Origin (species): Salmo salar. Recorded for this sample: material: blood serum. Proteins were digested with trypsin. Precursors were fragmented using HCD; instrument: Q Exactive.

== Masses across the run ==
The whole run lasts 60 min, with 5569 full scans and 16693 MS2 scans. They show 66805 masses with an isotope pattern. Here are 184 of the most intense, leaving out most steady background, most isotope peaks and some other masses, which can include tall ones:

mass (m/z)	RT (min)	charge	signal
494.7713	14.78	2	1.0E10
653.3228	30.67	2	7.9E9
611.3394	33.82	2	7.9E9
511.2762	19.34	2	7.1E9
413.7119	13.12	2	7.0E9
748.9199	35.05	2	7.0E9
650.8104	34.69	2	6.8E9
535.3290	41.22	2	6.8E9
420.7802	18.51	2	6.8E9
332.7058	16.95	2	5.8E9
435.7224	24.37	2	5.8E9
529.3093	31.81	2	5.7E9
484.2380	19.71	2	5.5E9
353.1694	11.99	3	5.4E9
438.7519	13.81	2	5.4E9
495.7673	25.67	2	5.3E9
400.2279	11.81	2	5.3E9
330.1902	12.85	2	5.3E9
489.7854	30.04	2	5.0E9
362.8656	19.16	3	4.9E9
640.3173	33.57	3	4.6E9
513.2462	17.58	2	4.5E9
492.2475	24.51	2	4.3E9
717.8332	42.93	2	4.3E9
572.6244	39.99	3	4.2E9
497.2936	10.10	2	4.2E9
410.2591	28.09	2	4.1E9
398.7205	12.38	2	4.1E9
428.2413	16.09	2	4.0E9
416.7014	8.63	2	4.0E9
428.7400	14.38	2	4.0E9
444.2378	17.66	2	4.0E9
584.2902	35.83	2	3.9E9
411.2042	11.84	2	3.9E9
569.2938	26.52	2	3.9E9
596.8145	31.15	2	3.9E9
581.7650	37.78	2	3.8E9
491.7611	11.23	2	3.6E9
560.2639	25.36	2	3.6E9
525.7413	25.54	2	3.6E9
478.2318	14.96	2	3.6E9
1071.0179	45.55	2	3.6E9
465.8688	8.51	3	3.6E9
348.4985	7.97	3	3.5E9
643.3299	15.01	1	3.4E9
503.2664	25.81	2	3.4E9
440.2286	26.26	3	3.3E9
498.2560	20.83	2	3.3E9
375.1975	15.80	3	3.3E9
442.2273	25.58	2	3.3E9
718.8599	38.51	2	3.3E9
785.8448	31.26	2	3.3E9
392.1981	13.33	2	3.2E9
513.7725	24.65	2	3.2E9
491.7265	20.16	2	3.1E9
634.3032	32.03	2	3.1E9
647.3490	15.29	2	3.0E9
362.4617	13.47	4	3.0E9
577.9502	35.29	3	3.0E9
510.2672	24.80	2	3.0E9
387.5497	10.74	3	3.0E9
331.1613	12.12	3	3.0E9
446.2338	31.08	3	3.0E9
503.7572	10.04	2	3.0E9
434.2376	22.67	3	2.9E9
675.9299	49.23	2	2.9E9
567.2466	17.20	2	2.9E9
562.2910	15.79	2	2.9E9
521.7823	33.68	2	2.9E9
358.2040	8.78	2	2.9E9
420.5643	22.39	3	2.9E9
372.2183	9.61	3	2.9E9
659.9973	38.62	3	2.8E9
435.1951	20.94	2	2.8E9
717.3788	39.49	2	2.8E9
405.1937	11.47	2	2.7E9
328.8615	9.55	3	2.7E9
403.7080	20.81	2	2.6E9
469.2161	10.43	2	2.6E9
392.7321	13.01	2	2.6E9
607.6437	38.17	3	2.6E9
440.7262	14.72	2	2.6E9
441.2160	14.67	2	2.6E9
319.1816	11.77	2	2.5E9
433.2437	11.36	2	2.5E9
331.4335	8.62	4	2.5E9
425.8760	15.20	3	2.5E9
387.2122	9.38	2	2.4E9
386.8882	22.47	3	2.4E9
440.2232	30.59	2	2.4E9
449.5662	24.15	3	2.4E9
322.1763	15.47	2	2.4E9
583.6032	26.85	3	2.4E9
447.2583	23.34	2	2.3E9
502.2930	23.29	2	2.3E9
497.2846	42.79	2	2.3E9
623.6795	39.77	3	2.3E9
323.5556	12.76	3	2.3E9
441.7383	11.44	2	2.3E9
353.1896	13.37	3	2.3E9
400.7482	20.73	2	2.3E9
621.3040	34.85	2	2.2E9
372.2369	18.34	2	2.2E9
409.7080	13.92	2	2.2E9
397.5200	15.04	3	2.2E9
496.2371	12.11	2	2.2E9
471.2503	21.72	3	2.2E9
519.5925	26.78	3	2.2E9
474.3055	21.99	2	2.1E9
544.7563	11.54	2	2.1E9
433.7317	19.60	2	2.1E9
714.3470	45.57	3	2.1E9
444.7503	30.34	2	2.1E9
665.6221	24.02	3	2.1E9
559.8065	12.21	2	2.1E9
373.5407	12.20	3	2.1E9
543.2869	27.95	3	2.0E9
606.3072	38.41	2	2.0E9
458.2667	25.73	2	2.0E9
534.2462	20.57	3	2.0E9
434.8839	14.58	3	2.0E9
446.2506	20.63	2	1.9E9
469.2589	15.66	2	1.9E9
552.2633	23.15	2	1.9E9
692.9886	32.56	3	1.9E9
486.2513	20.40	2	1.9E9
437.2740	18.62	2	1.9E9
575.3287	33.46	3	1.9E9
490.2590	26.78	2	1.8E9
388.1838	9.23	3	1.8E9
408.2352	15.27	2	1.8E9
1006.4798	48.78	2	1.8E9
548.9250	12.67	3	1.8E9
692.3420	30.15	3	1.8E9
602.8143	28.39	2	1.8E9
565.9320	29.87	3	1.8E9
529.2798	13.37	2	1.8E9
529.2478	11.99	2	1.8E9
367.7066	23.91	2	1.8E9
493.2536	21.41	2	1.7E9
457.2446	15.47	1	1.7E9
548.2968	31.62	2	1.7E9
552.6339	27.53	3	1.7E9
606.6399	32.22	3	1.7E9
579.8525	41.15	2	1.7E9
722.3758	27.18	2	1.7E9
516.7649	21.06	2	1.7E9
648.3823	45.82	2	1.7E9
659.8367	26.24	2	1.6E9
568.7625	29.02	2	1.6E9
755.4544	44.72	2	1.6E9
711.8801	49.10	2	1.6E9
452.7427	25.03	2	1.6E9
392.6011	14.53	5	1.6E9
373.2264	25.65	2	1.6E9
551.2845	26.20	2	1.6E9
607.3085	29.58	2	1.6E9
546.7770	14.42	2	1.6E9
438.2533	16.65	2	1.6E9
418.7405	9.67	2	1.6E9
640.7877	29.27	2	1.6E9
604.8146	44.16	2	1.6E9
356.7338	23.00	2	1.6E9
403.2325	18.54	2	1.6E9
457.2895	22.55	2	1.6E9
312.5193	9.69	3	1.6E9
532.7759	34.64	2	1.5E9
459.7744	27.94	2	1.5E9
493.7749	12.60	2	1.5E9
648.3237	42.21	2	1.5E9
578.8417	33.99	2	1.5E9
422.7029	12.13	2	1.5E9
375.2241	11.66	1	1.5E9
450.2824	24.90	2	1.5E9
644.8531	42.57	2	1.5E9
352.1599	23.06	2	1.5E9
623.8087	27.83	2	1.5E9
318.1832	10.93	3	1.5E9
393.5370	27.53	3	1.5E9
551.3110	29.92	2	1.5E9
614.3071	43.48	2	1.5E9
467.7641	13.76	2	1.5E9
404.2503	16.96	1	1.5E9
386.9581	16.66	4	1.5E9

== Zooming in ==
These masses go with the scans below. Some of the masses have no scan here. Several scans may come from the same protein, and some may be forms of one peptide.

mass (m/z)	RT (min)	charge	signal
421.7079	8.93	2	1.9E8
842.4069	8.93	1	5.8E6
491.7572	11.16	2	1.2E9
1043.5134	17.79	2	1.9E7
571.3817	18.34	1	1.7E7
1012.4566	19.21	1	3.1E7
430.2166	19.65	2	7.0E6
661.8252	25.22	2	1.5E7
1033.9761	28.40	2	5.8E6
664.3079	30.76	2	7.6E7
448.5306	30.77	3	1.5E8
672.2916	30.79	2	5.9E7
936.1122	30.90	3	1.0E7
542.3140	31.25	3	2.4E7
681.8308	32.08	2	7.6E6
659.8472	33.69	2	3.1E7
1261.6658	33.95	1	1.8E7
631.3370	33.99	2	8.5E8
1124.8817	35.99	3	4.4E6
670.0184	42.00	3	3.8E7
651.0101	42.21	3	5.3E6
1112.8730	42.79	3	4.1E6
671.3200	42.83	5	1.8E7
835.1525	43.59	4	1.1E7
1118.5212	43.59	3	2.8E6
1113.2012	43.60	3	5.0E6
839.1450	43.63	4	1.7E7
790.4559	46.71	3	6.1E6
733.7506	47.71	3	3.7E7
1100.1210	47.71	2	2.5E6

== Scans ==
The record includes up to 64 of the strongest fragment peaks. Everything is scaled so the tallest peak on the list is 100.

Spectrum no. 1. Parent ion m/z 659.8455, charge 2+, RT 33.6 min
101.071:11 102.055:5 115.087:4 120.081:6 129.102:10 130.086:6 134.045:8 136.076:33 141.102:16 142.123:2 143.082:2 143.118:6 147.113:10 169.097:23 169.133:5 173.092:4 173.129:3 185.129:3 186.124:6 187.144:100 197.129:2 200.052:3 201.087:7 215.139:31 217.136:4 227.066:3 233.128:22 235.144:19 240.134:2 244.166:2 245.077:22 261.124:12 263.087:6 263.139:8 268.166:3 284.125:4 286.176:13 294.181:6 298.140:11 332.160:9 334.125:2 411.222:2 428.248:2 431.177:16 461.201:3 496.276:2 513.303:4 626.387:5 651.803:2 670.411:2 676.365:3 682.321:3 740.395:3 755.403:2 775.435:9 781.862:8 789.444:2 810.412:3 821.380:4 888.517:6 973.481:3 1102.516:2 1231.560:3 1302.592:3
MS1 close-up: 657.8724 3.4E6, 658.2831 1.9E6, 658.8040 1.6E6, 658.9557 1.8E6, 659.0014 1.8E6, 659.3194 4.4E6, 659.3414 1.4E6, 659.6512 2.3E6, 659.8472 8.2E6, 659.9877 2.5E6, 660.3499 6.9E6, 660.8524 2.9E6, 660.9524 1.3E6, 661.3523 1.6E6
Ions assigned:
134.045: y(1)
263.087: y(2)
334.125: y(3)
431.177: y(4)
263.139: b(2)
676.365: b(5)
775.435: b(6)
888.517: b(7)
245.077: y(2)-H2O
235.144: a(2)
298.140: PAE internal
411.222: LPAE internal
513.303: LDK(cam)V internal
102.055: imm(E)
136.076: imm(Y)
Candidate: VYLDK(cam)VLPAED
Estimated confidence: favoured, 70%
Protein: a variant or close relative of Apolipoprotein A-II (LOC106605687, A0A1S3RYP1), if the peptide is right

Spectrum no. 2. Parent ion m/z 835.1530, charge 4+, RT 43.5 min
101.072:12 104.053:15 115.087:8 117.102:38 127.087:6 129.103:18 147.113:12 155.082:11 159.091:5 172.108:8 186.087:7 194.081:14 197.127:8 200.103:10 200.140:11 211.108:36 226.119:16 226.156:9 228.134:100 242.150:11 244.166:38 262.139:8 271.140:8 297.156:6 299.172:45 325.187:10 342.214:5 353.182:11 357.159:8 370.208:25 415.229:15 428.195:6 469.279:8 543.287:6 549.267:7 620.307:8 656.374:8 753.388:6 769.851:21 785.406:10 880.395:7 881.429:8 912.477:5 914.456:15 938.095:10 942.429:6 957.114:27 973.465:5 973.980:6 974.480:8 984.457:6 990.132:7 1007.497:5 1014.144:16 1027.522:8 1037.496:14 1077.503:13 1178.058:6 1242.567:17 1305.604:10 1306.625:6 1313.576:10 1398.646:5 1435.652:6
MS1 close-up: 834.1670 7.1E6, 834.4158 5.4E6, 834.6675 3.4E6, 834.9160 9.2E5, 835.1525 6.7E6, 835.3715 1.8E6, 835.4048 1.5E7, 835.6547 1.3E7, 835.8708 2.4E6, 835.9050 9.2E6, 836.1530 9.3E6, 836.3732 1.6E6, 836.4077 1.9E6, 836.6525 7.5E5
Ions assigned: -
Candidate: no confident match

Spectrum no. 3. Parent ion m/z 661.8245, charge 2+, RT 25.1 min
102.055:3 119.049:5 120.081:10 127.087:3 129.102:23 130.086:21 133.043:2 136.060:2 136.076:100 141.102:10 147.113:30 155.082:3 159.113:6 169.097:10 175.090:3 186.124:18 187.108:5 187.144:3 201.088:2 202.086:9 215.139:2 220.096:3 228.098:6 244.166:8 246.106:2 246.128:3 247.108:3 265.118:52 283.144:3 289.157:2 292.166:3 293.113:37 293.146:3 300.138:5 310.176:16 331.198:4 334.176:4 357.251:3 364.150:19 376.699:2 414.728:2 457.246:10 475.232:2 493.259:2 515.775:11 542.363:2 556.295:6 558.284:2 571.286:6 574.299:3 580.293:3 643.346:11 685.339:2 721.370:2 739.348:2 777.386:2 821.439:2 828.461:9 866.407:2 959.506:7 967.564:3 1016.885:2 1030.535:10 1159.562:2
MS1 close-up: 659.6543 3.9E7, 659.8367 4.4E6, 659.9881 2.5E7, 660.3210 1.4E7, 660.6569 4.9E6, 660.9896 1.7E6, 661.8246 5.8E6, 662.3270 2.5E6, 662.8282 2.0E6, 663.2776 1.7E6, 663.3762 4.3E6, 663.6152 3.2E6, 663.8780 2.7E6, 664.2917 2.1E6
Ions assigned:
147.113: y(1)
310.176: y(2)
457.246: y(3)
643.346: y(5)
828.461: y(6)
959.506: y(7)
1030.535: y(8)
515.775: y(8)++
580.293: y(9)++
293.113: b(2)
364.150: b(3)
866.407: b(7)
129.102: y(1)-H2O
130.086: y(1)-NH3
292.166: y(2)-H2O
293.146: y(2)-NH3
571.286: y(9)-H2O++
265.118: a(2)
159.113: SV-CO internal
169.097: SV-H2O internal
187.108: SV internal
201.088: EA internal
334.176: SVF internal
475.232: AMK(cam)S internal
102.055: imm(E)
120.081: imm(F)
136.076: imm(Y)
Candidate: YEAMK(cam)SVFYK
Estimated confidence: favoured, 75%
Protein: Apolipoprotein A-II (LOC106605687, A0A1S3RYP1), if the peptide is right

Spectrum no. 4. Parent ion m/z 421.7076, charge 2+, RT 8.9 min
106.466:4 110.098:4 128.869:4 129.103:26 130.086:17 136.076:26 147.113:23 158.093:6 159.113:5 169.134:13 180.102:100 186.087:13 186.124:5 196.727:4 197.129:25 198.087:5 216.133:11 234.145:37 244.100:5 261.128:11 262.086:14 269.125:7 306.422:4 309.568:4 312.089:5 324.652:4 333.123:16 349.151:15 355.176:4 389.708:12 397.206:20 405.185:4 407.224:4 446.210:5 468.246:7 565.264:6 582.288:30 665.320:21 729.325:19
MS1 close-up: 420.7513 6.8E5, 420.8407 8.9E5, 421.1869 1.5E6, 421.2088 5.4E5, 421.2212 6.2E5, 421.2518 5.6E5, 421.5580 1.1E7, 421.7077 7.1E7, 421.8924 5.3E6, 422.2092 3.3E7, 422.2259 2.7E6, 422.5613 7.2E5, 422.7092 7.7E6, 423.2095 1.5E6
Ions assigned:
147.113: y(1)
234.145: y(2)
397.206: y(3)
468.246: y(4)
582.288: y(5)
729.325: y(6)
261.128: b(2)
446.210: b(4)
129.103: y(1)-H2O
130.086: y(1)-NH3
216.133: y(2)-H2O
565.264: y(5)-NH3
197.129: b(2)-CH4SO
389.708: precursor-CH4SO++
333.123: M(ox)NA internal
349.151: NAY internal
136.076: imm(Y)
Candidate: LM(ox)NAYSK
Estimated confidence: secure, 99%
Protein: Apolipoprotein A-II (LOC106605687, A0A1S3RYP1)

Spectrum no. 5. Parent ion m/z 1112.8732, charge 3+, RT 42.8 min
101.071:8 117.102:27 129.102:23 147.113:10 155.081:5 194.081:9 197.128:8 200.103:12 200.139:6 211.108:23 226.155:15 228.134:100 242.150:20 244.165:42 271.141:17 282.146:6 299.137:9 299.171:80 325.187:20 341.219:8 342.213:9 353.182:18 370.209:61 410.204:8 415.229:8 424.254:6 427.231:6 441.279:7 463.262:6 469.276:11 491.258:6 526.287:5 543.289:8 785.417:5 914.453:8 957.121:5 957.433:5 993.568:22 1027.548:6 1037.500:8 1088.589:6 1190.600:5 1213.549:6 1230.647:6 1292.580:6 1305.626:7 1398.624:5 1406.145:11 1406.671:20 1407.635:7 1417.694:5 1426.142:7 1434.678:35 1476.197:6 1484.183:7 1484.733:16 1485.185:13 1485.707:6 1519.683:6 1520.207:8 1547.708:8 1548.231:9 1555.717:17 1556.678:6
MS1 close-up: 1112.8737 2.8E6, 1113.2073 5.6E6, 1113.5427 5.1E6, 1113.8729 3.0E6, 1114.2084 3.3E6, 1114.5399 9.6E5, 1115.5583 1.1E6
Ions assigned:
147.113: y(1)
244.165: y(2)
415.229: y(4)
543.289: y(5)
785.417: y(7)
914.453: y(8)
1027.548: y(9)
1190.600: y(10)
1305.626: y(11)
1037.500: y(19)++
1406.145: y(26)++
1434.678: y(27)++
228.134: b(2)
299.171: b(3)
370.209: b(4)
469.276: b(5)
129.102: y(1)-H2O
226.155: y(2)-H2O
1426.142: y(27)-NH3++
211.108: b(2)-NH3
282.146: b(3)-NH3
353.182: b(4)-NH3
200.139: a(2)
342.213: a(4)
441.279: a(5)
155.081: GP internal
200.103: QA internal
242.150: LQ internal
271.141: QAA internal
325.187: AVGP internal
101.071: imm(Q)
Candidate: VQAAVGPMTESLGQGQGQAAKDYIEELQGNPK, carrying a sodium ion in place of a proton (+21.982 Da) at an undetermined site
Estimated confidence: uncertain, 40%
Protein: Apolipoprotein A-II (LOC106605687, A0A1S3RYP1), if the peptide is right

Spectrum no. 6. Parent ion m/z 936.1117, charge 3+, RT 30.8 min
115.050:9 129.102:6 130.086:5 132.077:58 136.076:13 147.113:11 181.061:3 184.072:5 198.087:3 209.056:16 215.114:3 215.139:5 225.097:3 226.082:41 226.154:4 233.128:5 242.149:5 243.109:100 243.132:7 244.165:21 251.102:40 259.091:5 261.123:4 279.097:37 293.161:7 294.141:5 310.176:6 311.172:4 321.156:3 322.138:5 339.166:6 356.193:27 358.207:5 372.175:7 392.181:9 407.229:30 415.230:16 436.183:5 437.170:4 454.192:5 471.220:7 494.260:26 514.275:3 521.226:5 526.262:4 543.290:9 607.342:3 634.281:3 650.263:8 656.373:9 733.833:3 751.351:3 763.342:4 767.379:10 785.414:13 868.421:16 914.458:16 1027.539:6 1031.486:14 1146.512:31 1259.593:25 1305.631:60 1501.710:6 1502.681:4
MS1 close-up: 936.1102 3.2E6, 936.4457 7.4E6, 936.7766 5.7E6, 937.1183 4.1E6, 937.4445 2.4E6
Ions assigned:
147.113: y(1)
244.165: y(2)
358.207: y(3)
415.230: y(4)
543.290: y(5)
656.373: y(6)
785.414: y(7)
914.458: y(8)
1027.539: y(9)
514.275: y(9)++
1305.631: y(11)
751.351: b(15)++
129.102: y(1)-H2O
130.086: y(1)-NH3
226.154: y(2)-H2O
526.262: y(5)-NH3
243.109: GQG internal
372.175: IEE internal
392.181: DYI internal
521.226: DYIE internal
136.076: imm(Y)
Candidate: PM(ox)TESLGEGQGQAAKDYIEELQGNPK
Estimated confidence: probable, 85%
Protein: Apolipoprotein A-II (LOC106605687, A0A1S3RYP1) (or a close relative)

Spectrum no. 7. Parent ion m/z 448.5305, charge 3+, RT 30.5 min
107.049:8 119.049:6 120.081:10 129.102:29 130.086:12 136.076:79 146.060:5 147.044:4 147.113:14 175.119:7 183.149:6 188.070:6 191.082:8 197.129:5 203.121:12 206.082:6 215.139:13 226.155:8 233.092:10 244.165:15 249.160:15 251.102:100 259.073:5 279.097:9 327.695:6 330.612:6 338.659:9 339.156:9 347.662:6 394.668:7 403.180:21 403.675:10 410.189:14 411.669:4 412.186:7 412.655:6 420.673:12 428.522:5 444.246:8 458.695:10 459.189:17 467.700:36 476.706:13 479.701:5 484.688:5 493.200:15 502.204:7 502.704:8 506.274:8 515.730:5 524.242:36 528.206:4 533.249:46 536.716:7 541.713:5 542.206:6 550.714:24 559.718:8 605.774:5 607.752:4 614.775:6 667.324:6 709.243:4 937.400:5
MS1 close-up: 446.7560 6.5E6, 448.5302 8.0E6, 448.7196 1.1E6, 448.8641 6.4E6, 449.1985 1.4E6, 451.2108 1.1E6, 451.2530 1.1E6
Ions assigned:
147.113: y(1)
244.165: y(2)
412.186: y(7)++
476.706: y(8)++
533.249: y(9)++
614.775: y(10)++
410.189: y(10)+++
279.097: b(2)
129.102: y(1)-H2O
130.086: y(1)-NH3
226.155: y(2)-H2O
403.180: y(7)-H2O++
403.675: y(7)-NH3++
467.700: y(8)-H2O++
524.242: y(9)-H2O++
605.774: y(10)-H2O++
251.102: a(2)
136.076: imm(Y)
Candidate: DYIEELQGNPK + a calcium ion in place of two protons (+37.947 Da) (site open)
Estimated confidence: probable, 90%
Protein: Apolipoprotein A-II (LOC106605687, A0A1S3RYP1)

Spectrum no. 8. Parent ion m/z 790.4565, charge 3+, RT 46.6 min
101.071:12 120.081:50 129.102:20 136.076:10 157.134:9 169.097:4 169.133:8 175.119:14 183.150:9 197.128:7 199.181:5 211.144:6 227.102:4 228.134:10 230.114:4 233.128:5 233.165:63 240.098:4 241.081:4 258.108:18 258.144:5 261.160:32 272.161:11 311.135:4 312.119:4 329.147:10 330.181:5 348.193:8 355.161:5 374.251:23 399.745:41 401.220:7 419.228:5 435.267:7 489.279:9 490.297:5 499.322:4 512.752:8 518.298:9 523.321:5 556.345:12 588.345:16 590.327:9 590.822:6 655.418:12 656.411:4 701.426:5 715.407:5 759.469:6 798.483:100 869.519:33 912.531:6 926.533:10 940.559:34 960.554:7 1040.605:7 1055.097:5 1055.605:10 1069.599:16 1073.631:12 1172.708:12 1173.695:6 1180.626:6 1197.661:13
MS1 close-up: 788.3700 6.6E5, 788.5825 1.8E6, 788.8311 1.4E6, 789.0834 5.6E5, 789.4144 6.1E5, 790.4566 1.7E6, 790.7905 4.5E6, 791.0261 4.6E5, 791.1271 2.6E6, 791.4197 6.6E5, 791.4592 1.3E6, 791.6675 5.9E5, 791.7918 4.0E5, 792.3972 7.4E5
Ions assigned:
175.119: y(1)
374.251: y(3)
489.279: y(4)
588.345: y(5)
701.426: y(6)
798.483: y(7)
399.745: y(7)++
869.519: y(8)
435.267: y(8)++
940.559: y(9)
1069.599: y(10)
1197.661: y(11)
926.533: y(18)++
1055.097: y(21)++
261.160: b(2)
348.193: b(3)
419.228: b(4)
518.298: b(5)
759.469: b(7)
960.554: b(10)
1073.631: b(11)
1172.708: b(12)
715.407: b(14)++
1180.626: y(11)-NH3
590.327: y(11)-H2O++
590.822: y(11)-NH3++
330.181: b(3)-H2O
401.220: b(4)-H2O
233.165: a(2)
169.097: AP internal
183.150: PL-CO internal
211.144: PL internal
228.134: VQ internal
230.114: QE-CO internal
240.098: QE-H2O internal
258.108: QE internal
258.144: SAV internal
272.161: LSA internal
311.135: QEA-H2O internal
329.147: QEA internal
101.071: imm(Q)
120.081: imm(F)
1055.605: y(21)++ 13C
Candidate: FLSAVKIGSGLVQEAAPLVDKAR
Estimated confidence: secure, 99%
Protein: Apolipoprotein A-II (LOC106605687, A0A1S3RYP1)

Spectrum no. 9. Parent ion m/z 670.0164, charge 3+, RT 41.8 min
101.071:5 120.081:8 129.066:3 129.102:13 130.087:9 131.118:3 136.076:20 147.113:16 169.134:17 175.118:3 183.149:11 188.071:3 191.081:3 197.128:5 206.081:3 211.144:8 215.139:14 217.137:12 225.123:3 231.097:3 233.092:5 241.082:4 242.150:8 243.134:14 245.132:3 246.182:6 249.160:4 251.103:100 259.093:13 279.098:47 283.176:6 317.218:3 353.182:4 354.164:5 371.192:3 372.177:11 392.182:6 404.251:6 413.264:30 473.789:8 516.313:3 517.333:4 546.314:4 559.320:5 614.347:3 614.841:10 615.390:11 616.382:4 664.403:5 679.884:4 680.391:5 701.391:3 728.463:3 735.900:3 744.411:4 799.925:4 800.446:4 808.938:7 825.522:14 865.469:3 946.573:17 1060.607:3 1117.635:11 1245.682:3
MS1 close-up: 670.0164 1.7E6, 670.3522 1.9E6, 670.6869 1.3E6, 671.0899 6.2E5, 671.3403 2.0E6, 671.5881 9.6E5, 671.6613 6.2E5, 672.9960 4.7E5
Compared with scan 7, the neutral mass is about 664.46 Da heavier. Recurring here: that scan's b(2) and y(1). Moved by the same mass, divided by the ion's charge: scan 7's y(7)++ to 744.411 (y(13)++ here), y(8)++ to 808.938 (y(14)++ here), y(9)++ to 865.469 (y(15)++ here).
Ions assigned:
147.113: y(1)
246.182: y(2)
317.218: y(3)
404.251: y(4)
517.333: y(5)
664.403: y(6)
946.573: y(8)
473.789: y(8)++
1060.607: y(9)
1117.635: y(10)
559.320: y(10)++
1245.682: y(11)
679.884: y(12)++
744.411: y(13)++
808.938: y(14)++
865.469: y(15)++
279.098: b(2)
392.182: b(3)
129.102: y(1)-H2O
130.087: y(1)-NH3
614.347: y(11)-H2O++
614.841: y(11)-NH3++
735.900: y(13)-NH3++
799.925: y(14)-H2O++
251.103: a(2)
215.139: IE-CO internal
225.123: IE-H2O internal
231.097: EE-CO internal
241.082: EE-H2O internal
242.150: LQ internal
243.134: IE internal
259.093: EE internal
283.176: PK(cam) internal
353.182: ELQ-H2O internal
354.164: IEE-H2O internal
371.192: ELQ internal
372.177: IEE internal
101.071: imm(Q)
120.081: imm(F)
136.076: imm(Y)
680.391: y(12)++ 13C
Candidate: DYIEELQGNPK(cam)FLSAVK
Estimated confidence: favoured, 75%
Protein: Apolipoprotein A-II (LOC106605687, A0A1S3RYP1), if the peptide is right

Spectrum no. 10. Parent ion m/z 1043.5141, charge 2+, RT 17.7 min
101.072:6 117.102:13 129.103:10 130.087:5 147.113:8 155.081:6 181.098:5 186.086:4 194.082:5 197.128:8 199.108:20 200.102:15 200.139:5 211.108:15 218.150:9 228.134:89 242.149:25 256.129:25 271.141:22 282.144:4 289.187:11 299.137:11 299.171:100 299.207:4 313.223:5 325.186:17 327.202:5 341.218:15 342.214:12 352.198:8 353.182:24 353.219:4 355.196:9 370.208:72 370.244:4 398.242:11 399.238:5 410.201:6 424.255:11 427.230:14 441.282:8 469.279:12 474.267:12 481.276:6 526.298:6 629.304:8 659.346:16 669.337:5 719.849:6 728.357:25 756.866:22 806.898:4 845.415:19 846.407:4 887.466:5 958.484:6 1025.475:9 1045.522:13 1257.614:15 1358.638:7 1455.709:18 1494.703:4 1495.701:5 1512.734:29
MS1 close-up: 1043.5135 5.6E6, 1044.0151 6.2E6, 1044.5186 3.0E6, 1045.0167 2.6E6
Ions assigned: -
Candidate: unidentified

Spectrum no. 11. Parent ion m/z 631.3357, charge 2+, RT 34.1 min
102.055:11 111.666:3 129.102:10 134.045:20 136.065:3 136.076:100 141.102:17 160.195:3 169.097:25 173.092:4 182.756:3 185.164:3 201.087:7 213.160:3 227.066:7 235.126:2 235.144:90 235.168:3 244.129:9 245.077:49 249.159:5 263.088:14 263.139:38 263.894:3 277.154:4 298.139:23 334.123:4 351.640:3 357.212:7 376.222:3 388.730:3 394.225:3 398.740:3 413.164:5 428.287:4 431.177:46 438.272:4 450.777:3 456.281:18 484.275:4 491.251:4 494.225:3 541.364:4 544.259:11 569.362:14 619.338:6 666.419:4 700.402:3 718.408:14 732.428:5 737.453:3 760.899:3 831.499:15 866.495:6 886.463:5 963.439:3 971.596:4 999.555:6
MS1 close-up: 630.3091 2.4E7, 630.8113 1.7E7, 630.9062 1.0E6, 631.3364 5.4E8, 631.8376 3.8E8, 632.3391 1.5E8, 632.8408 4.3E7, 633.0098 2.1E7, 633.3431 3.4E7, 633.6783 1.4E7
Ions assigned:
134.045: y(1)
263.088: y(2)
334.123: y(3)
431.177: y(4)
544.259: y(5)
886.463: y(8)
999.555: y(9)
263.139: b(2)
376.222: b(3)
491.251: b(4)
619.338: b(5)
718.408: b(6)
831.499: b(7)
245.077: y(2)-H2O
413.164: y(4)-H2O
700.402: b(6)-H2O
235.144: a(2)
141.102: PA-CO internal
169.097: PA internal
173.092: AE-CO internal
185.164: VL-CO internal
201.087: AE internal
213.160: VL internal
244.129: DK internal
249.159: YL-CO internal
277.154: YL internal
298.139: PAE internal
357.212: LDK internal
456.281: LDKV internal
102.055: imm(E)
136.076: imm(Y)
Candidate: VYLDKVLPAED
Estimated confidence: secure, 99%
Protein: a variant or close relative of Apolipoprotein A-II (LOC106605687, A0A1S3RYP1)

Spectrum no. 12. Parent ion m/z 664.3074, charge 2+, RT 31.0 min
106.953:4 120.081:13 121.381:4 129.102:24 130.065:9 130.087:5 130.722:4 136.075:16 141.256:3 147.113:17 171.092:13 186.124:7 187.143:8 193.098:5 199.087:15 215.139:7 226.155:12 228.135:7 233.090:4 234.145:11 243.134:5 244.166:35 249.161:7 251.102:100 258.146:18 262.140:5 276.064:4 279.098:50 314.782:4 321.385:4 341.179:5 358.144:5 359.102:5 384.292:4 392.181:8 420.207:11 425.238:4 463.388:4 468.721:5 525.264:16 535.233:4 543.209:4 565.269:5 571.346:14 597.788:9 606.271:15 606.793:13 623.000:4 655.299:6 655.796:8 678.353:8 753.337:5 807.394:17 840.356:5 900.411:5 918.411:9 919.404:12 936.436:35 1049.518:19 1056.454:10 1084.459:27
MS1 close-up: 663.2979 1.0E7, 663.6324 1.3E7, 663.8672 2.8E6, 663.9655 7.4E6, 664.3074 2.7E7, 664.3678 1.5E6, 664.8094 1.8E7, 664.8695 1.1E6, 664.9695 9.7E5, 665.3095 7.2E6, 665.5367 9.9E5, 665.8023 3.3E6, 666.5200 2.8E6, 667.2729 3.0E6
Ions assigned: -
Candidate: no reliable match

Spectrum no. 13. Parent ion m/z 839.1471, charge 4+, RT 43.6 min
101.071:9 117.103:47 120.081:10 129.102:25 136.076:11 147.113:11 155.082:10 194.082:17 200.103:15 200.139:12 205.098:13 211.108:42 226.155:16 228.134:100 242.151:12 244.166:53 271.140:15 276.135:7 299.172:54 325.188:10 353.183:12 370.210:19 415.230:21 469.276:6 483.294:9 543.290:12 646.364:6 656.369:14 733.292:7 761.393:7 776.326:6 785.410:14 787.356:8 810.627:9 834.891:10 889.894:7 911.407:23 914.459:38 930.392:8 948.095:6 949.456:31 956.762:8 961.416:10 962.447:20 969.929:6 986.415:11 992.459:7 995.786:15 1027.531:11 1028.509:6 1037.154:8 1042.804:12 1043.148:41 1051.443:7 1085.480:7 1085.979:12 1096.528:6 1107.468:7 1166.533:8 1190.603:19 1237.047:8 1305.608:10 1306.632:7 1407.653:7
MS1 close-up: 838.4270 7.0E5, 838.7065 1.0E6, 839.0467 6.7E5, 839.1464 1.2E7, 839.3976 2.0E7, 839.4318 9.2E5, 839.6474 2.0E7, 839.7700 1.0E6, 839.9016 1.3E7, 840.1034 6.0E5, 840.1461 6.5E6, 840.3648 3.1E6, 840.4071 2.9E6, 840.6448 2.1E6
Ions assigned:
147.113: y(1)
244.166: y(2)
415.230: y(4)
543.290: y(5)
656.369: y(6)
785.410: y(7)
914.459: y(8)
1027.531: y(9)
1190.603: y(10)
1085.480: y(20)++
962.447: y(27)+++
1042.804: y(30)+++
228.134: b(2)
299.172: b(3)
370.210: b(4)
469.276: b(5)
129.102: y(1)-H2O
226.155: y(2)-H2O
211.108: b(2)-NH3
353.183: b(4)-NH3
200.139: a(2)
834.891: precursor-NH3++++
155.082: GP internal
200.103: QA internal
242.151: LQ internal
271.140: QAA internal
325.188: AVGP internal
101.071: imm(Q)
136.076: imm(Y)
1043.148: y(30)+++ 13C
1085.979: y(20)++ 13C
Candidate: VQAAVGPMTESLGEGQGQAAKDYIEELQGNPK with a calcium ion in place of two protons (+37.947 Da); the site is not settled
Estimated confidence: uncertain, 40%
Protein: Apolipoprotein A-II (LOC106605687, A0A1S3RYP1) (or a close relative), if the peptide is right

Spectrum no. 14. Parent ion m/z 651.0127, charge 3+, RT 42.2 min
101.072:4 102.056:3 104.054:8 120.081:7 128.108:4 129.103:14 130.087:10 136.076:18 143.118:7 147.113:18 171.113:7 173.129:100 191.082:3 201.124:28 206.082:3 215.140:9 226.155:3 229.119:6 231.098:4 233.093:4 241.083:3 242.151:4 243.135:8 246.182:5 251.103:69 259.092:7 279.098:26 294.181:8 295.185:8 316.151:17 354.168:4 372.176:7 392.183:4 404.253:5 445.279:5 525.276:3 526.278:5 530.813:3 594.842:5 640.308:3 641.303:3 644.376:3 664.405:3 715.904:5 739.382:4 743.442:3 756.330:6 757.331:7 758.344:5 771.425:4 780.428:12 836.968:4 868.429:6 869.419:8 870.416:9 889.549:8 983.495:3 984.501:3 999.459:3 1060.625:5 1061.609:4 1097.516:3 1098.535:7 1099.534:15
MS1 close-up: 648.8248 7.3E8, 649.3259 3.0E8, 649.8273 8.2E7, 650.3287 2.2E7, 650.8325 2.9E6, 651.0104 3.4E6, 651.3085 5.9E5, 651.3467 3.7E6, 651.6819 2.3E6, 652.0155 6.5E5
Against scan 7, the neutral mass is about 607.45 Da heavier. The peaks in common include that scan's b(2) and y(1). Shifted by that mass, divided by the ion's charge: scan 7's y(7)++ to 715.904 (y(13)++ here), y(8)++ to 780.428 (y(14)++ here), y(9)++ to 836.968 (y(15)++ here).
Ions assigned:
147.113: y(1)
246.182: y(2)
404.253: y(4)
664.405: y(6)
889.549: y(8)
445.279: y(8)++
1060.625: y(10)
530.813: y(10)++
594.842: y(11)++
715.904: y(13)++
780.428: y(14)++
836.968: y(15)++
279.098: b(2)
392.183: b(3)
129.103: y(1)-H2O
130.087: y(1)-NH3
771.425: y(14)-H2O++
251.103: a(2)
354.168: IEE-H2O internal
372.176: IEE internal
644.376: PKFLSA internal
101.072: imm(Q)
102.056: imm(E)
120.081: imm(F)
136.076: imm(Y)
Candidate: DYIEELQGNPKFLSAVK
Estimated confidence: secure, 99%
Protein: Apolipoprotein A-II (LOC106605687, A0A1S3RYP1)

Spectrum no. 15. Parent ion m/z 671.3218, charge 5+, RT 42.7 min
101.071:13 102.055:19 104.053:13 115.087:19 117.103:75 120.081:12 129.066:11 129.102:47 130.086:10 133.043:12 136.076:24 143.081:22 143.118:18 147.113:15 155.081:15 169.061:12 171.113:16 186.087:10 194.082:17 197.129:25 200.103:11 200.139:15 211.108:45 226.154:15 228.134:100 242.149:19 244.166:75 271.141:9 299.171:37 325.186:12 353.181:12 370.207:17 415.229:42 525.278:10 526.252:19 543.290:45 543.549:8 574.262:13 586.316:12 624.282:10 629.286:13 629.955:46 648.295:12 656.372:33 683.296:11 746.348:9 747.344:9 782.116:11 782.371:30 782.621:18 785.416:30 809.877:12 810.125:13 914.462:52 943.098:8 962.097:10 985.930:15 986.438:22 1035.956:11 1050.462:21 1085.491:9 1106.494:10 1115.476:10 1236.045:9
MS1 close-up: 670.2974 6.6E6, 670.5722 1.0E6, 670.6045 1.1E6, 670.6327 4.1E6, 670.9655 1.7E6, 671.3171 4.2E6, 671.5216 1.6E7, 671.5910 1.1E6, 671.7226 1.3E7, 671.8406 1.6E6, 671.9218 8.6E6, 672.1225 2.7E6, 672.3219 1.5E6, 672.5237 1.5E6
Ions assigned:
147.113: y(1)
244.166: y(2)
415.229: y(4)
543.290: y(5)
656.372: y(6)
785.416: y(7)
914.462: y(8)
943.098: y(26)+++
228.134: b(2)
299.171: b(3)
370.207: b(4)
129.102: y(1)-H2O
130.086: y(1)-NH3
226.154: y(2)-H2O
211.108: b(2)-NH3
353.181: b(4)-NH3
200.139: a(2)
115.087: AA-CO internal
143.081: AA internal
143.118: AV-CO internal
155.081: GP internal
171.113: AV internal
186.087: GQ internal
200.103: QA internal
242.149: LQ internal
271.141: QAA internal
325.186: AVGP internal
101.071: imm(Q)
102.055: imm(E)
104.053: imm(M)
136.076: imm(Y)
Candidate: VQAAVGPMTESLGQGQGQAAKDYIEELQGNPK with a calcium ion in place of two protons (+37.947 Da); the site is not settled
Estimated confidence: uncertain, 40%
Protein: Apolipoprotein A-II (LOC106605687, A0A1S3RYP1), if the peptide is right

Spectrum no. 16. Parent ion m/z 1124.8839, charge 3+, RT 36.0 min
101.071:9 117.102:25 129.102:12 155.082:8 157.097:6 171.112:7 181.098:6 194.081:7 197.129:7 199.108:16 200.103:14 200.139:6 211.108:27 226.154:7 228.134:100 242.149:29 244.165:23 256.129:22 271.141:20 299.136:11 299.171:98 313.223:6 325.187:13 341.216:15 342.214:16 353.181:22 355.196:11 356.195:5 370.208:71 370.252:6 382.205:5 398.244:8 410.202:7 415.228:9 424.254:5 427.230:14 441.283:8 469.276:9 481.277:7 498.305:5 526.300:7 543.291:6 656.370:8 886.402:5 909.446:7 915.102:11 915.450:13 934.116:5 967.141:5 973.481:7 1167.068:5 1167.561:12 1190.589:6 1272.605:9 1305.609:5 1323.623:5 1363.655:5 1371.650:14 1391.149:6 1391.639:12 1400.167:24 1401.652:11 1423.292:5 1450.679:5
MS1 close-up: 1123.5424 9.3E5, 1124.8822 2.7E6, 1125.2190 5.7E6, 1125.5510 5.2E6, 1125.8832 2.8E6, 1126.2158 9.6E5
Ions assigned: -
Candidate: no reliable match

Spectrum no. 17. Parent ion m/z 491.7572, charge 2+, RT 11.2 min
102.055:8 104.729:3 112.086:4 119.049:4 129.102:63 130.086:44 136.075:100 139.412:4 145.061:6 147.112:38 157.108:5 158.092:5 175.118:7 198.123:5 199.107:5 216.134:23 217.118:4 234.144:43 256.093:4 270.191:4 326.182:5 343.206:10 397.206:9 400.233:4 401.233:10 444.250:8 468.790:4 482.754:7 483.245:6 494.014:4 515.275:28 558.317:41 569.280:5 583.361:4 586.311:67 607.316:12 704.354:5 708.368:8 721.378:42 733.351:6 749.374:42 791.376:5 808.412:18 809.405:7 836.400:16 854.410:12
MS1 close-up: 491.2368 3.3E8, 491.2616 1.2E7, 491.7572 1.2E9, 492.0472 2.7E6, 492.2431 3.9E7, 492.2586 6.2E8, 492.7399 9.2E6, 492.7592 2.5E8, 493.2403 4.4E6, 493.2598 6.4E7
Against scan 4, this peptide measures about 140.10 Da heavier. The peaks in common include that scan's y(1), y(2) and y(3). Moved by the same mass: scan 4's b(2) to 401.233 (b(3) here), b(4) to 586.311 (b(5) here).
Ions assigned:
147.112: y(1)
234.144: y(2)
397.206: y(3)
270.191: b(2)
401.233: b(3)
515.275: b(4)
586.311: b(5)
749.374: b(6)
836.400: b(7)
129.102: y(1)-H2O
130.086: y(1)-NH3
216.134: y(2)-H2O
217.118: y(2)-NH3
569.280: b(5)-NH3
558.317: a(5)
721.378: a(6)
808.412: a(7)
482.754: precursor-H2O++
483.245: precursor-NH3++
112.086: imm(R-NH3)
136.075: imm(Y)
Candidate: RLMNAYSK
Estimated confidence: probable, 90%
Protein: Apolipoprotein A-II (LOC106605687, A0A1S3RYP1)

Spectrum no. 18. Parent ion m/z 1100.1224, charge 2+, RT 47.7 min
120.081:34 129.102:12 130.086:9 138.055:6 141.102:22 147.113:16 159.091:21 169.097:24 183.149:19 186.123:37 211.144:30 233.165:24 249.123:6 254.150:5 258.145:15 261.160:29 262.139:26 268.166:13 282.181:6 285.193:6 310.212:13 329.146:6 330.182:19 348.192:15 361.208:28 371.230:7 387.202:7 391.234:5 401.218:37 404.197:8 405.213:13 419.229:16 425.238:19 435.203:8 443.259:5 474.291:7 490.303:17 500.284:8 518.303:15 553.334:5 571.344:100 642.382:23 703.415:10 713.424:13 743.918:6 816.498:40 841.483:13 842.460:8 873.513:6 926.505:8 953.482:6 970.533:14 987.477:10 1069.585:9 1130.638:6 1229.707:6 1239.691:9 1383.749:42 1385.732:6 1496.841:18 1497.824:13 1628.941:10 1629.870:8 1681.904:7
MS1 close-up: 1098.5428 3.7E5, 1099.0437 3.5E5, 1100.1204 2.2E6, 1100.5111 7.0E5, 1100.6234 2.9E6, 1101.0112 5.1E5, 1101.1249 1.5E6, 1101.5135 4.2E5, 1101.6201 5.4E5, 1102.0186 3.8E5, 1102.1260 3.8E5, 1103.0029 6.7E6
Compared with scan 8, this peptide measures about 170.12 Da lighter. Recurring here: scan 8's b(2), b(3), b(4) and b(5). Shifted by that mass, divided by the ion's charge: scan 8's y(18)++ to 841.483 (y(16)++ here).
Ions assigned:
147.113: y(1)
262.139: y(2)
361.208: y(3)
474.291: y(4)
571.344: y(5)
642.382: y(6)
713.424: y(7)
842.460: y(8)
970.533: y(9)
1069.585: y(10)
1239.691: y(12)
1383.749: y(14)
1496.841: y(15)
841.483: y(16)++
261.160: b(2)
348.192: b(3)
419.229: b(4)
518.303: b(5)
703.415: b(6)
816.498: b(7)
873.513: b(8)
743.918: b(14)++
129.102: y(1)-H2O
130.086: y(1)-NH3
553.334: y(5)-H2O
953.482: y(9)-NH3
330.182: b(3)-H2O
401.218: b(4)-H2O
500.284: b(5)-H2O
233.165: a(2)
391.234: a(4)
490.303: a(5)
141.102: AP-CO internal
169.097: AP internal
183.149: PL-CO internal
211.144: PL internal
258.145: SAV internal
282.181: APL internal
285.193: VK(cam) internal
310.212: PLV internal
329.146: QEA internal
371.230: LSAV internal
425.238: PLVD internal
443.259: SAVK(cam) internal
120.081: imm(F)
Candidate: FLSAVK(cam)IGSGLVQEAAPLVDK
Estimated confidence: probable, 90%
Protein: Apolipoprotein A-II (LOC106605687, A0A1S3RYP1)

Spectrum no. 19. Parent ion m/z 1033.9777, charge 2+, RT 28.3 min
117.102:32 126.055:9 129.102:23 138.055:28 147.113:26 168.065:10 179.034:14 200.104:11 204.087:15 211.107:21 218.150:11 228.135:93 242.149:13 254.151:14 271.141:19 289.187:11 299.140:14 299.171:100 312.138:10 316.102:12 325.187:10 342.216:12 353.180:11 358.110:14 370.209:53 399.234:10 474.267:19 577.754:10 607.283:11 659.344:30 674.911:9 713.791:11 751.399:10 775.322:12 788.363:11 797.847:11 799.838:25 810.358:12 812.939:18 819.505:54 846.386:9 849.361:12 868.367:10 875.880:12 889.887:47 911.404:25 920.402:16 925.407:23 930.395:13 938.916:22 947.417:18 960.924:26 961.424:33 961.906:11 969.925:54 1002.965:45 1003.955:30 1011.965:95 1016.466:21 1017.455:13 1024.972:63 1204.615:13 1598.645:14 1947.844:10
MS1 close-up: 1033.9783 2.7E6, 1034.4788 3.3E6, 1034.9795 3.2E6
Ions assigned:
147.113: y(1)
218.150: y(2)
289.187: y(3)
474.267: y(5)
659.344: y(7)
799.838: y(16)++
920.402: y(19)++
228.135: b(2)
299.171: b(3)
370.209: b(4)
129.102: y(1)-H2O
399.234: y(4)-H2O
713.791: y(14)-H2O++
875.880: y(18)-H2O++
911.404: y(19)-H2O++
211.107: b(2)-NH3
353.180: b(4)-NH3
342.216: a(4)
1024.972: precursor-H2O++
242.149: AAV internal
254.151: VGP internal
271.141: QAA internal
325.187: AVGP internal
Candidate: VQAAVGPMTESLGEGQGQAAK plus a calcium ion in place of two protons (+37.947 Da), site not determined
Estimated confidence: uncertain, 40%
Protein: Apolipoprotein A-II (LOC106605687, A0A1S3RYP1) (or a close relative), if the peptide is right

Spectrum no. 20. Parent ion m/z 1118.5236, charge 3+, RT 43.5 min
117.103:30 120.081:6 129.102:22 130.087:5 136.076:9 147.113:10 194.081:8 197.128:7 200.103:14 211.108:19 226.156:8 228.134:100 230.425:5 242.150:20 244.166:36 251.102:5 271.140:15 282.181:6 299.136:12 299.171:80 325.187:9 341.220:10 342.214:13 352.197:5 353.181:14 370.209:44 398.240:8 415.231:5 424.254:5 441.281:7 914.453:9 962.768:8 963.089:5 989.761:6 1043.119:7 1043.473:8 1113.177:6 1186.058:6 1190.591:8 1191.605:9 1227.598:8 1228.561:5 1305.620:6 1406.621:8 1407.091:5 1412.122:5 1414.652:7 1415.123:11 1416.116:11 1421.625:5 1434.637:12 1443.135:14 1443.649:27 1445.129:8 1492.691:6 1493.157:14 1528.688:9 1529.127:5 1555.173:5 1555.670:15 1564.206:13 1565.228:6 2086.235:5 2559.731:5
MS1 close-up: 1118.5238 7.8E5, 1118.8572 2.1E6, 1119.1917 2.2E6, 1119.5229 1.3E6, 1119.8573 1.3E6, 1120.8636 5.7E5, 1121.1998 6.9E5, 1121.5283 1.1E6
Ions assigned:
147.113: y(1)
244.166: y(2)
415.231: y(4)
914.453: y(8)
1190.591: y(10)
1305.620: y(11)
1414.652: y(26)++
1443.135: y(27)++
1492.691: y(28)++
228.134: b(2)
299.171: b(3)
370.209: b(4)
129.102: y(1)-H2O
130.087: y(1)-NH3
226.156: y(2)-H2O
1434.637: y(27)-NH3++
211.108: b(2)-NH3
352.197: b(4)-H2O
353.181: b(4)-NH3
342.214: a(4)
200.103: QA internal
242.150: LQ internal
271.140: QAA internal
325.187: AVGP internal
136.076: imm(Y)
1191.605: y(10) 13C
1443.649: y(27)++ 13C
Candidate: VQAAVGPMTESLGEGQGQAAKDYIEELQGNPK + a calcium ion in place of two protons (+37.947 Da) (site open)
Estimated confidence: uncertain, 40%
Protein: Apolipoprotein A-II (LOC106605687, A0A1S3RYP1) (or a close relative), if the peptide is right

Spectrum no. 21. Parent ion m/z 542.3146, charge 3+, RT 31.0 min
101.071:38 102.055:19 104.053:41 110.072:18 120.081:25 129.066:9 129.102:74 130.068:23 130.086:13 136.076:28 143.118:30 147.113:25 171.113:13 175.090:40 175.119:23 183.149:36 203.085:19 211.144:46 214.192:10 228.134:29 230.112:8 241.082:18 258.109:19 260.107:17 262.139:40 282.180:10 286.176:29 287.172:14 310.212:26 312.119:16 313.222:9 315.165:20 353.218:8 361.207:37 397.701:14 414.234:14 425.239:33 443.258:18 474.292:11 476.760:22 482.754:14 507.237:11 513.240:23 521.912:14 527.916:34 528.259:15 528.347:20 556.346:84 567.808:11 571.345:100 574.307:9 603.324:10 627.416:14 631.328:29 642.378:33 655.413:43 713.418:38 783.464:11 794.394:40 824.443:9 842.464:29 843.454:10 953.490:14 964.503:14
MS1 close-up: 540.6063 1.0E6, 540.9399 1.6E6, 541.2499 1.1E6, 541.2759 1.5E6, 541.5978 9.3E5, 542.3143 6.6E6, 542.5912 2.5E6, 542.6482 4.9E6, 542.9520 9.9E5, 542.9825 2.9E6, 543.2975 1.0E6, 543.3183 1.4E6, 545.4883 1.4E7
Against scan 18, the neutral mass is about 574.31 Da lighter. The peaks in common include scan 18's y(1), y(2), y(3), y(4), y(5), y(6), y(7) and y(8).
Ions assigned:
147.113: y(1)
262.139: y(2)
361.207: y(3)
474.292: y(4)
571.345: y(5)
286.176: y(5)++
642.378: y(6)
713.418: y(7)
842.464: y(8)
443.258: b(5)
556.346: b(6)
655.413: b(7)
783.464: b(8)
129.102: y(1)-H2O
130.086: y(1)-NH3
824.443: y(8)-H2O
953.490: y(9)-NH3
476.760: y(9)-H2O++
282.180: b(3)-NH3
567.808: b(12)-NH3++
214.192: a(2)
528.347: a(6)
627.416: a(7)
310.212: PLV internal
315.165: IGSG internal
353.218: AAPL internal
425.239: PLVD internal
101.071: imm(Q)
102.055: imm(E)
Candidate: KIGSGLVQEAAPLVDK
Estimated confidence: secure, 99%
Protein: Apolipoprotein A-II (LOC106605687, A0A1S3RYP1)

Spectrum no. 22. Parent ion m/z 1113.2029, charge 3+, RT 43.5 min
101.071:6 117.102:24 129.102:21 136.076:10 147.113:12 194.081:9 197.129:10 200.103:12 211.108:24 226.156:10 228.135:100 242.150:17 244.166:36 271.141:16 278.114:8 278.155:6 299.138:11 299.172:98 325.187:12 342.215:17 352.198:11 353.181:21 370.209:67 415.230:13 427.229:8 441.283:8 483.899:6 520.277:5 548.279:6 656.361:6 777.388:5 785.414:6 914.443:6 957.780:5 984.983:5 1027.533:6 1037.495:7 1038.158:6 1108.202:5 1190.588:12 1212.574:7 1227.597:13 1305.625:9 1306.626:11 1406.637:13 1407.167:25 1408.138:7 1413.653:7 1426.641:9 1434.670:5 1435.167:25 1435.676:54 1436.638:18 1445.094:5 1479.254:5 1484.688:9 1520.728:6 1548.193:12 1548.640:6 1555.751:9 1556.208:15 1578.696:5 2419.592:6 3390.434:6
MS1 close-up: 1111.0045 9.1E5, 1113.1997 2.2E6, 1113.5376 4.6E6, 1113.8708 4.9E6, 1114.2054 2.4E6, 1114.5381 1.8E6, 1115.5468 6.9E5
Ions assigned:
147.113: y(1)
244.166: y(2)
415.230: y(4)
656.361: y(6)
785.414: y(7)
914.443: y(8)
1027.533: y(9)
1190.588: y(10)
1305.625: y(11)
1406.637: y(26)++
1435.167: y(27)++
1484.688: y(28)++
1555.751: y(30)++
1037.495: y(30)+++
228.135: b(2)
299.172: b(3)
370.209: b(4)
1212.574: b(24)++
129.102: y(1)-H2O
226.156: y(2)-H2O
1426.641: y(27)-NH3++
211.108: b(2)-NH3
352.198: b(4)-H2O
353.181: b(4)-NH3
342.215: a(4)
200.103: QA internal
242.150: LQ internal
271.141: QAA internal
325.187: AVGP internal
520.277: KDYI internal
101.071: imm(Q)
136.076: imm(Y)
1306.626: y(11) 13C
1435.676: y(27)++ 13C
Candidate: VQAAVGPMTESLGEGQGQAAKDYIEELQGNPK with a sodium ion in place of a proton (+21.982 Da); the site is not settled
Estimated confidence: uncertain, 40%
Protein: Apolipoprotein A-II (LOC106605687, A0A1S3RYP1) (or a close relative), if the peptide is right

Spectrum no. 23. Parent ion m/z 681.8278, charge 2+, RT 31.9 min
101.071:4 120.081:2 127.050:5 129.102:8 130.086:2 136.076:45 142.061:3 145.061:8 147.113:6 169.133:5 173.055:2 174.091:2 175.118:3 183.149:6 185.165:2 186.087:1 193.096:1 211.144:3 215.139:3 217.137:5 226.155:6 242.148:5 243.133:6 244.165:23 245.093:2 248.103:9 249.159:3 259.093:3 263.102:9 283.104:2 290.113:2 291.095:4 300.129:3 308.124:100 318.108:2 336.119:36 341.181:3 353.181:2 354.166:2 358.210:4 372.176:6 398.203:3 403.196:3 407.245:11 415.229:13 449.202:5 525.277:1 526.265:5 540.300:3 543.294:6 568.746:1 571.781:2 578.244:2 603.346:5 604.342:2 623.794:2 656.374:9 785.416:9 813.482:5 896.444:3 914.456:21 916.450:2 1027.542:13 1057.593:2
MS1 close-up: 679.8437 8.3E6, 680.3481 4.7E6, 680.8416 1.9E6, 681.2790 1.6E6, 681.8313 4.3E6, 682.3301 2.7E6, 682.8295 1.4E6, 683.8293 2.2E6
Relative to scan 6, this peptide measures about 1443.67 Da lighter. Recurring here: that scan's y(2), y(3), y(4), y(5), y(6), y(7), y(8) and y(9).
Ions assigned:
147.113: y(1)
244.165: y(2)
358.210: y(3)
415.229: y(4)
543.294: y(5)
656.374: y(6)
785.416: y(7)
914.456: y(8)
1027.542: y(9)
173.055: b(1)
336.119: b(2)
449.202: b(3)
578.244: b(4)
129.102: y(1)-H2O
130.086: y(1)-NH3
226.155: y(2)-H2O
341.181: y(3)-NH3
398.203: y(4)-NH3
526.265: y(5)-NH3
896.444: y(8)-H2O
318.108: b(2)-H2O
145.061: a(1)
308.124: a(2)
186.087: QG internal
215.139: IE-CO internal
242.148: LQ internal
243.133: IE internal
259.093: EE internal
300.129: QGN internal
354.166: IEE-H2O internal
372.176: IEE internal
101.071: imm(Q)
136.076: imm(Y)
Candidate: (cam)-DYIEELQGNPK
Estimated confidence: favoured, 80%
Not ruled out: D(cam)YIEELQGNPK, outside chance, 5%
Too few site-determining ions to place the modification firmly.
Protein: Apolipoprotein A-II (LOC106605687, A0A1S3RYP1)

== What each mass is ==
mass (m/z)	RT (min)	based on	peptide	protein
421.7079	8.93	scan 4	LM(ox)NAYSK	Apolipoprotein A-II (A0A1S3RYP1)
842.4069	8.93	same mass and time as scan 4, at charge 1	LM(ox)NAYSK	Apolipoprotein A-II (A0A1S3RYP1)
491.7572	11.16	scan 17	RLMNAYSK	Apolipoprotein A-II (A0A1S3RYP1)
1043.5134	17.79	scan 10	unlabelled	-
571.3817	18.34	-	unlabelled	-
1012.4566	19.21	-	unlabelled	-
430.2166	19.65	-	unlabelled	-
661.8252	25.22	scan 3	YEAMK(cam)SVFYK (uncertain)	Apolipoprotein A-II (A0A1S3RYP1), if the peptide is right
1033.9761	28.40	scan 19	VQAAVGPMTESLGEGQGQAAK and a calcium ion in place of two protons (+37.947 Da), position not fixed by the fragments (only a guess)	Apolipoprotein A-II (A0A1S3RYP1) (or a close relative), if the peptide is right
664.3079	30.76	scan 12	unlabelled	-
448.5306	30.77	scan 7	DYIEELQGNPK and a calcium ion in place of two protons (+37.947 Da), position not fixed by the fragments	Apolipoprotein A-II (A0A1S3RYP1)
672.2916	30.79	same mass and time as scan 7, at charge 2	DYIEELQGNPK with a calcium ion in place of two protons (+37.947 Da); the site is not settled	Apolipoprotein A-II (A0A1S3RYP1)
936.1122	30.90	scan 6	PM(ox)TESLGEGQGQAAKDYIEELQGNPK	Apolipoprotein A-II (A0A1S3RYP1) (or a close relative)
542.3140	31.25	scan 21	KIGSGLVQEAAPLVDK	Apolipoprotein A-II (A0A1S3RYP1)
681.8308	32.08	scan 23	(cam)-DYIEELQGNPK (site uncertain)	Apolipoprotein A-II (A0A1S3RYP1)
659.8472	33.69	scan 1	VYLDK(cam)VLPAED (uncertain)	a variant or close relative of Apolipoprotein A-II (A0A1S3RYP1), if the peptide is right
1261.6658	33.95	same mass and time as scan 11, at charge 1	VYLDKVLPAED	a variant or close relative of Apolipoprotein A-II (A0A1S3RYP1)
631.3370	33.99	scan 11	VYLDKVLPAED	a variant or close relative of Apolipoprotein A-II (A0A1S3RYP1)
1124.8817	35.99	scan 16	unlabelled	-
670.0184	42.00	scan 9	DYIEELQGNPK(cam)FLSAVK (uncertain)	Apolipoprotein A-II (A0A1S3RYP1), if the peptide is right
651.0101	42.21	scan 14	DYIEELQGNPKFLSAVK	Apolipoprotein A-II (A0A1S3RYP1)
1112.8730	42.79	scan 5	VQAAVGPMTESLGQGQGQAAKDYIEELQGNPK plus a sodium ion in place of a proton (+21.982 Da), site not determined (only a guess)	Apolipoprotein A-II (A0A1S3RYP1), if the peptide is right
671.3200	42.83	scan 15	VQAAVGPMTESLGQGQGQAAKDYIEELQGNPK and a calcium ion in place of two protons (+37.947 Da), position not fixed by the fragments (only a guess)	Apolipoprotein A-II (A0A1S3RYP1), if the peptide is right
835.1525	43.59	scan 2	unlabelled	-
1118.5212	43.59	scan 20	VQAAVGPMTESLGEGQGQAAKDYIEELQGNPK plus a calcium ion in place of two protons (+37.947 Da), site not determined (only a guess)	Apolipoprotein A-II (A0A1S3RYP1) (or a close relative), if the peptide is right
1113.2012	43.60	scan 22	VQAAVGPMTESLGEGQGQAAKDYIEELQGNPK + a sodium ion in place of a proton (+21.982 Da) (site open) (only a guess)	Apolipoprotein A-II (A0A1S3RYP1) (or a close relative), if the peptide is right
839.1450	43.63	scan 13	VQAAVGPMTESLGEGQGQAAKDYIEELQGNPK and a calcium ion in place of two protons (+37.947 Da), position not fixed by the fragments (only a guess)	Apolipoprotein A-II (A0A1S3RYP1) (or a close relative), if the peptide is right
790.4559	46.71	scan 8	FLSAVKIGSGLVQEAAPLVDKAR	Apolipoprotein A-II (A0A1S3RYP1)
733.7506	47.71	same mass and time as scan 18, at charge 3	FLSAVK(cam)IGSGLVQEAAPLVDK	Apolipoprotein A-II (A0A1S3RYP1)
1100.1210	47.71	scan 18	FLSAVK(cam)IGSGLVQEAAPLVDK	Apolipoprotein A-II (A0A1S3RYP1)

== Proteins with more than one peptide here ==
- Scans 4, 6, 7, 8, 11, 14, 17, 18, 21 and 23: 9 peptides of Apolipoprotein A-II (LOC106605687, A0A1S3RYP1) or of its close relatives. Scans 1, 3, 5, 9, 13, 15, 19, 20 and 22 may belong here too.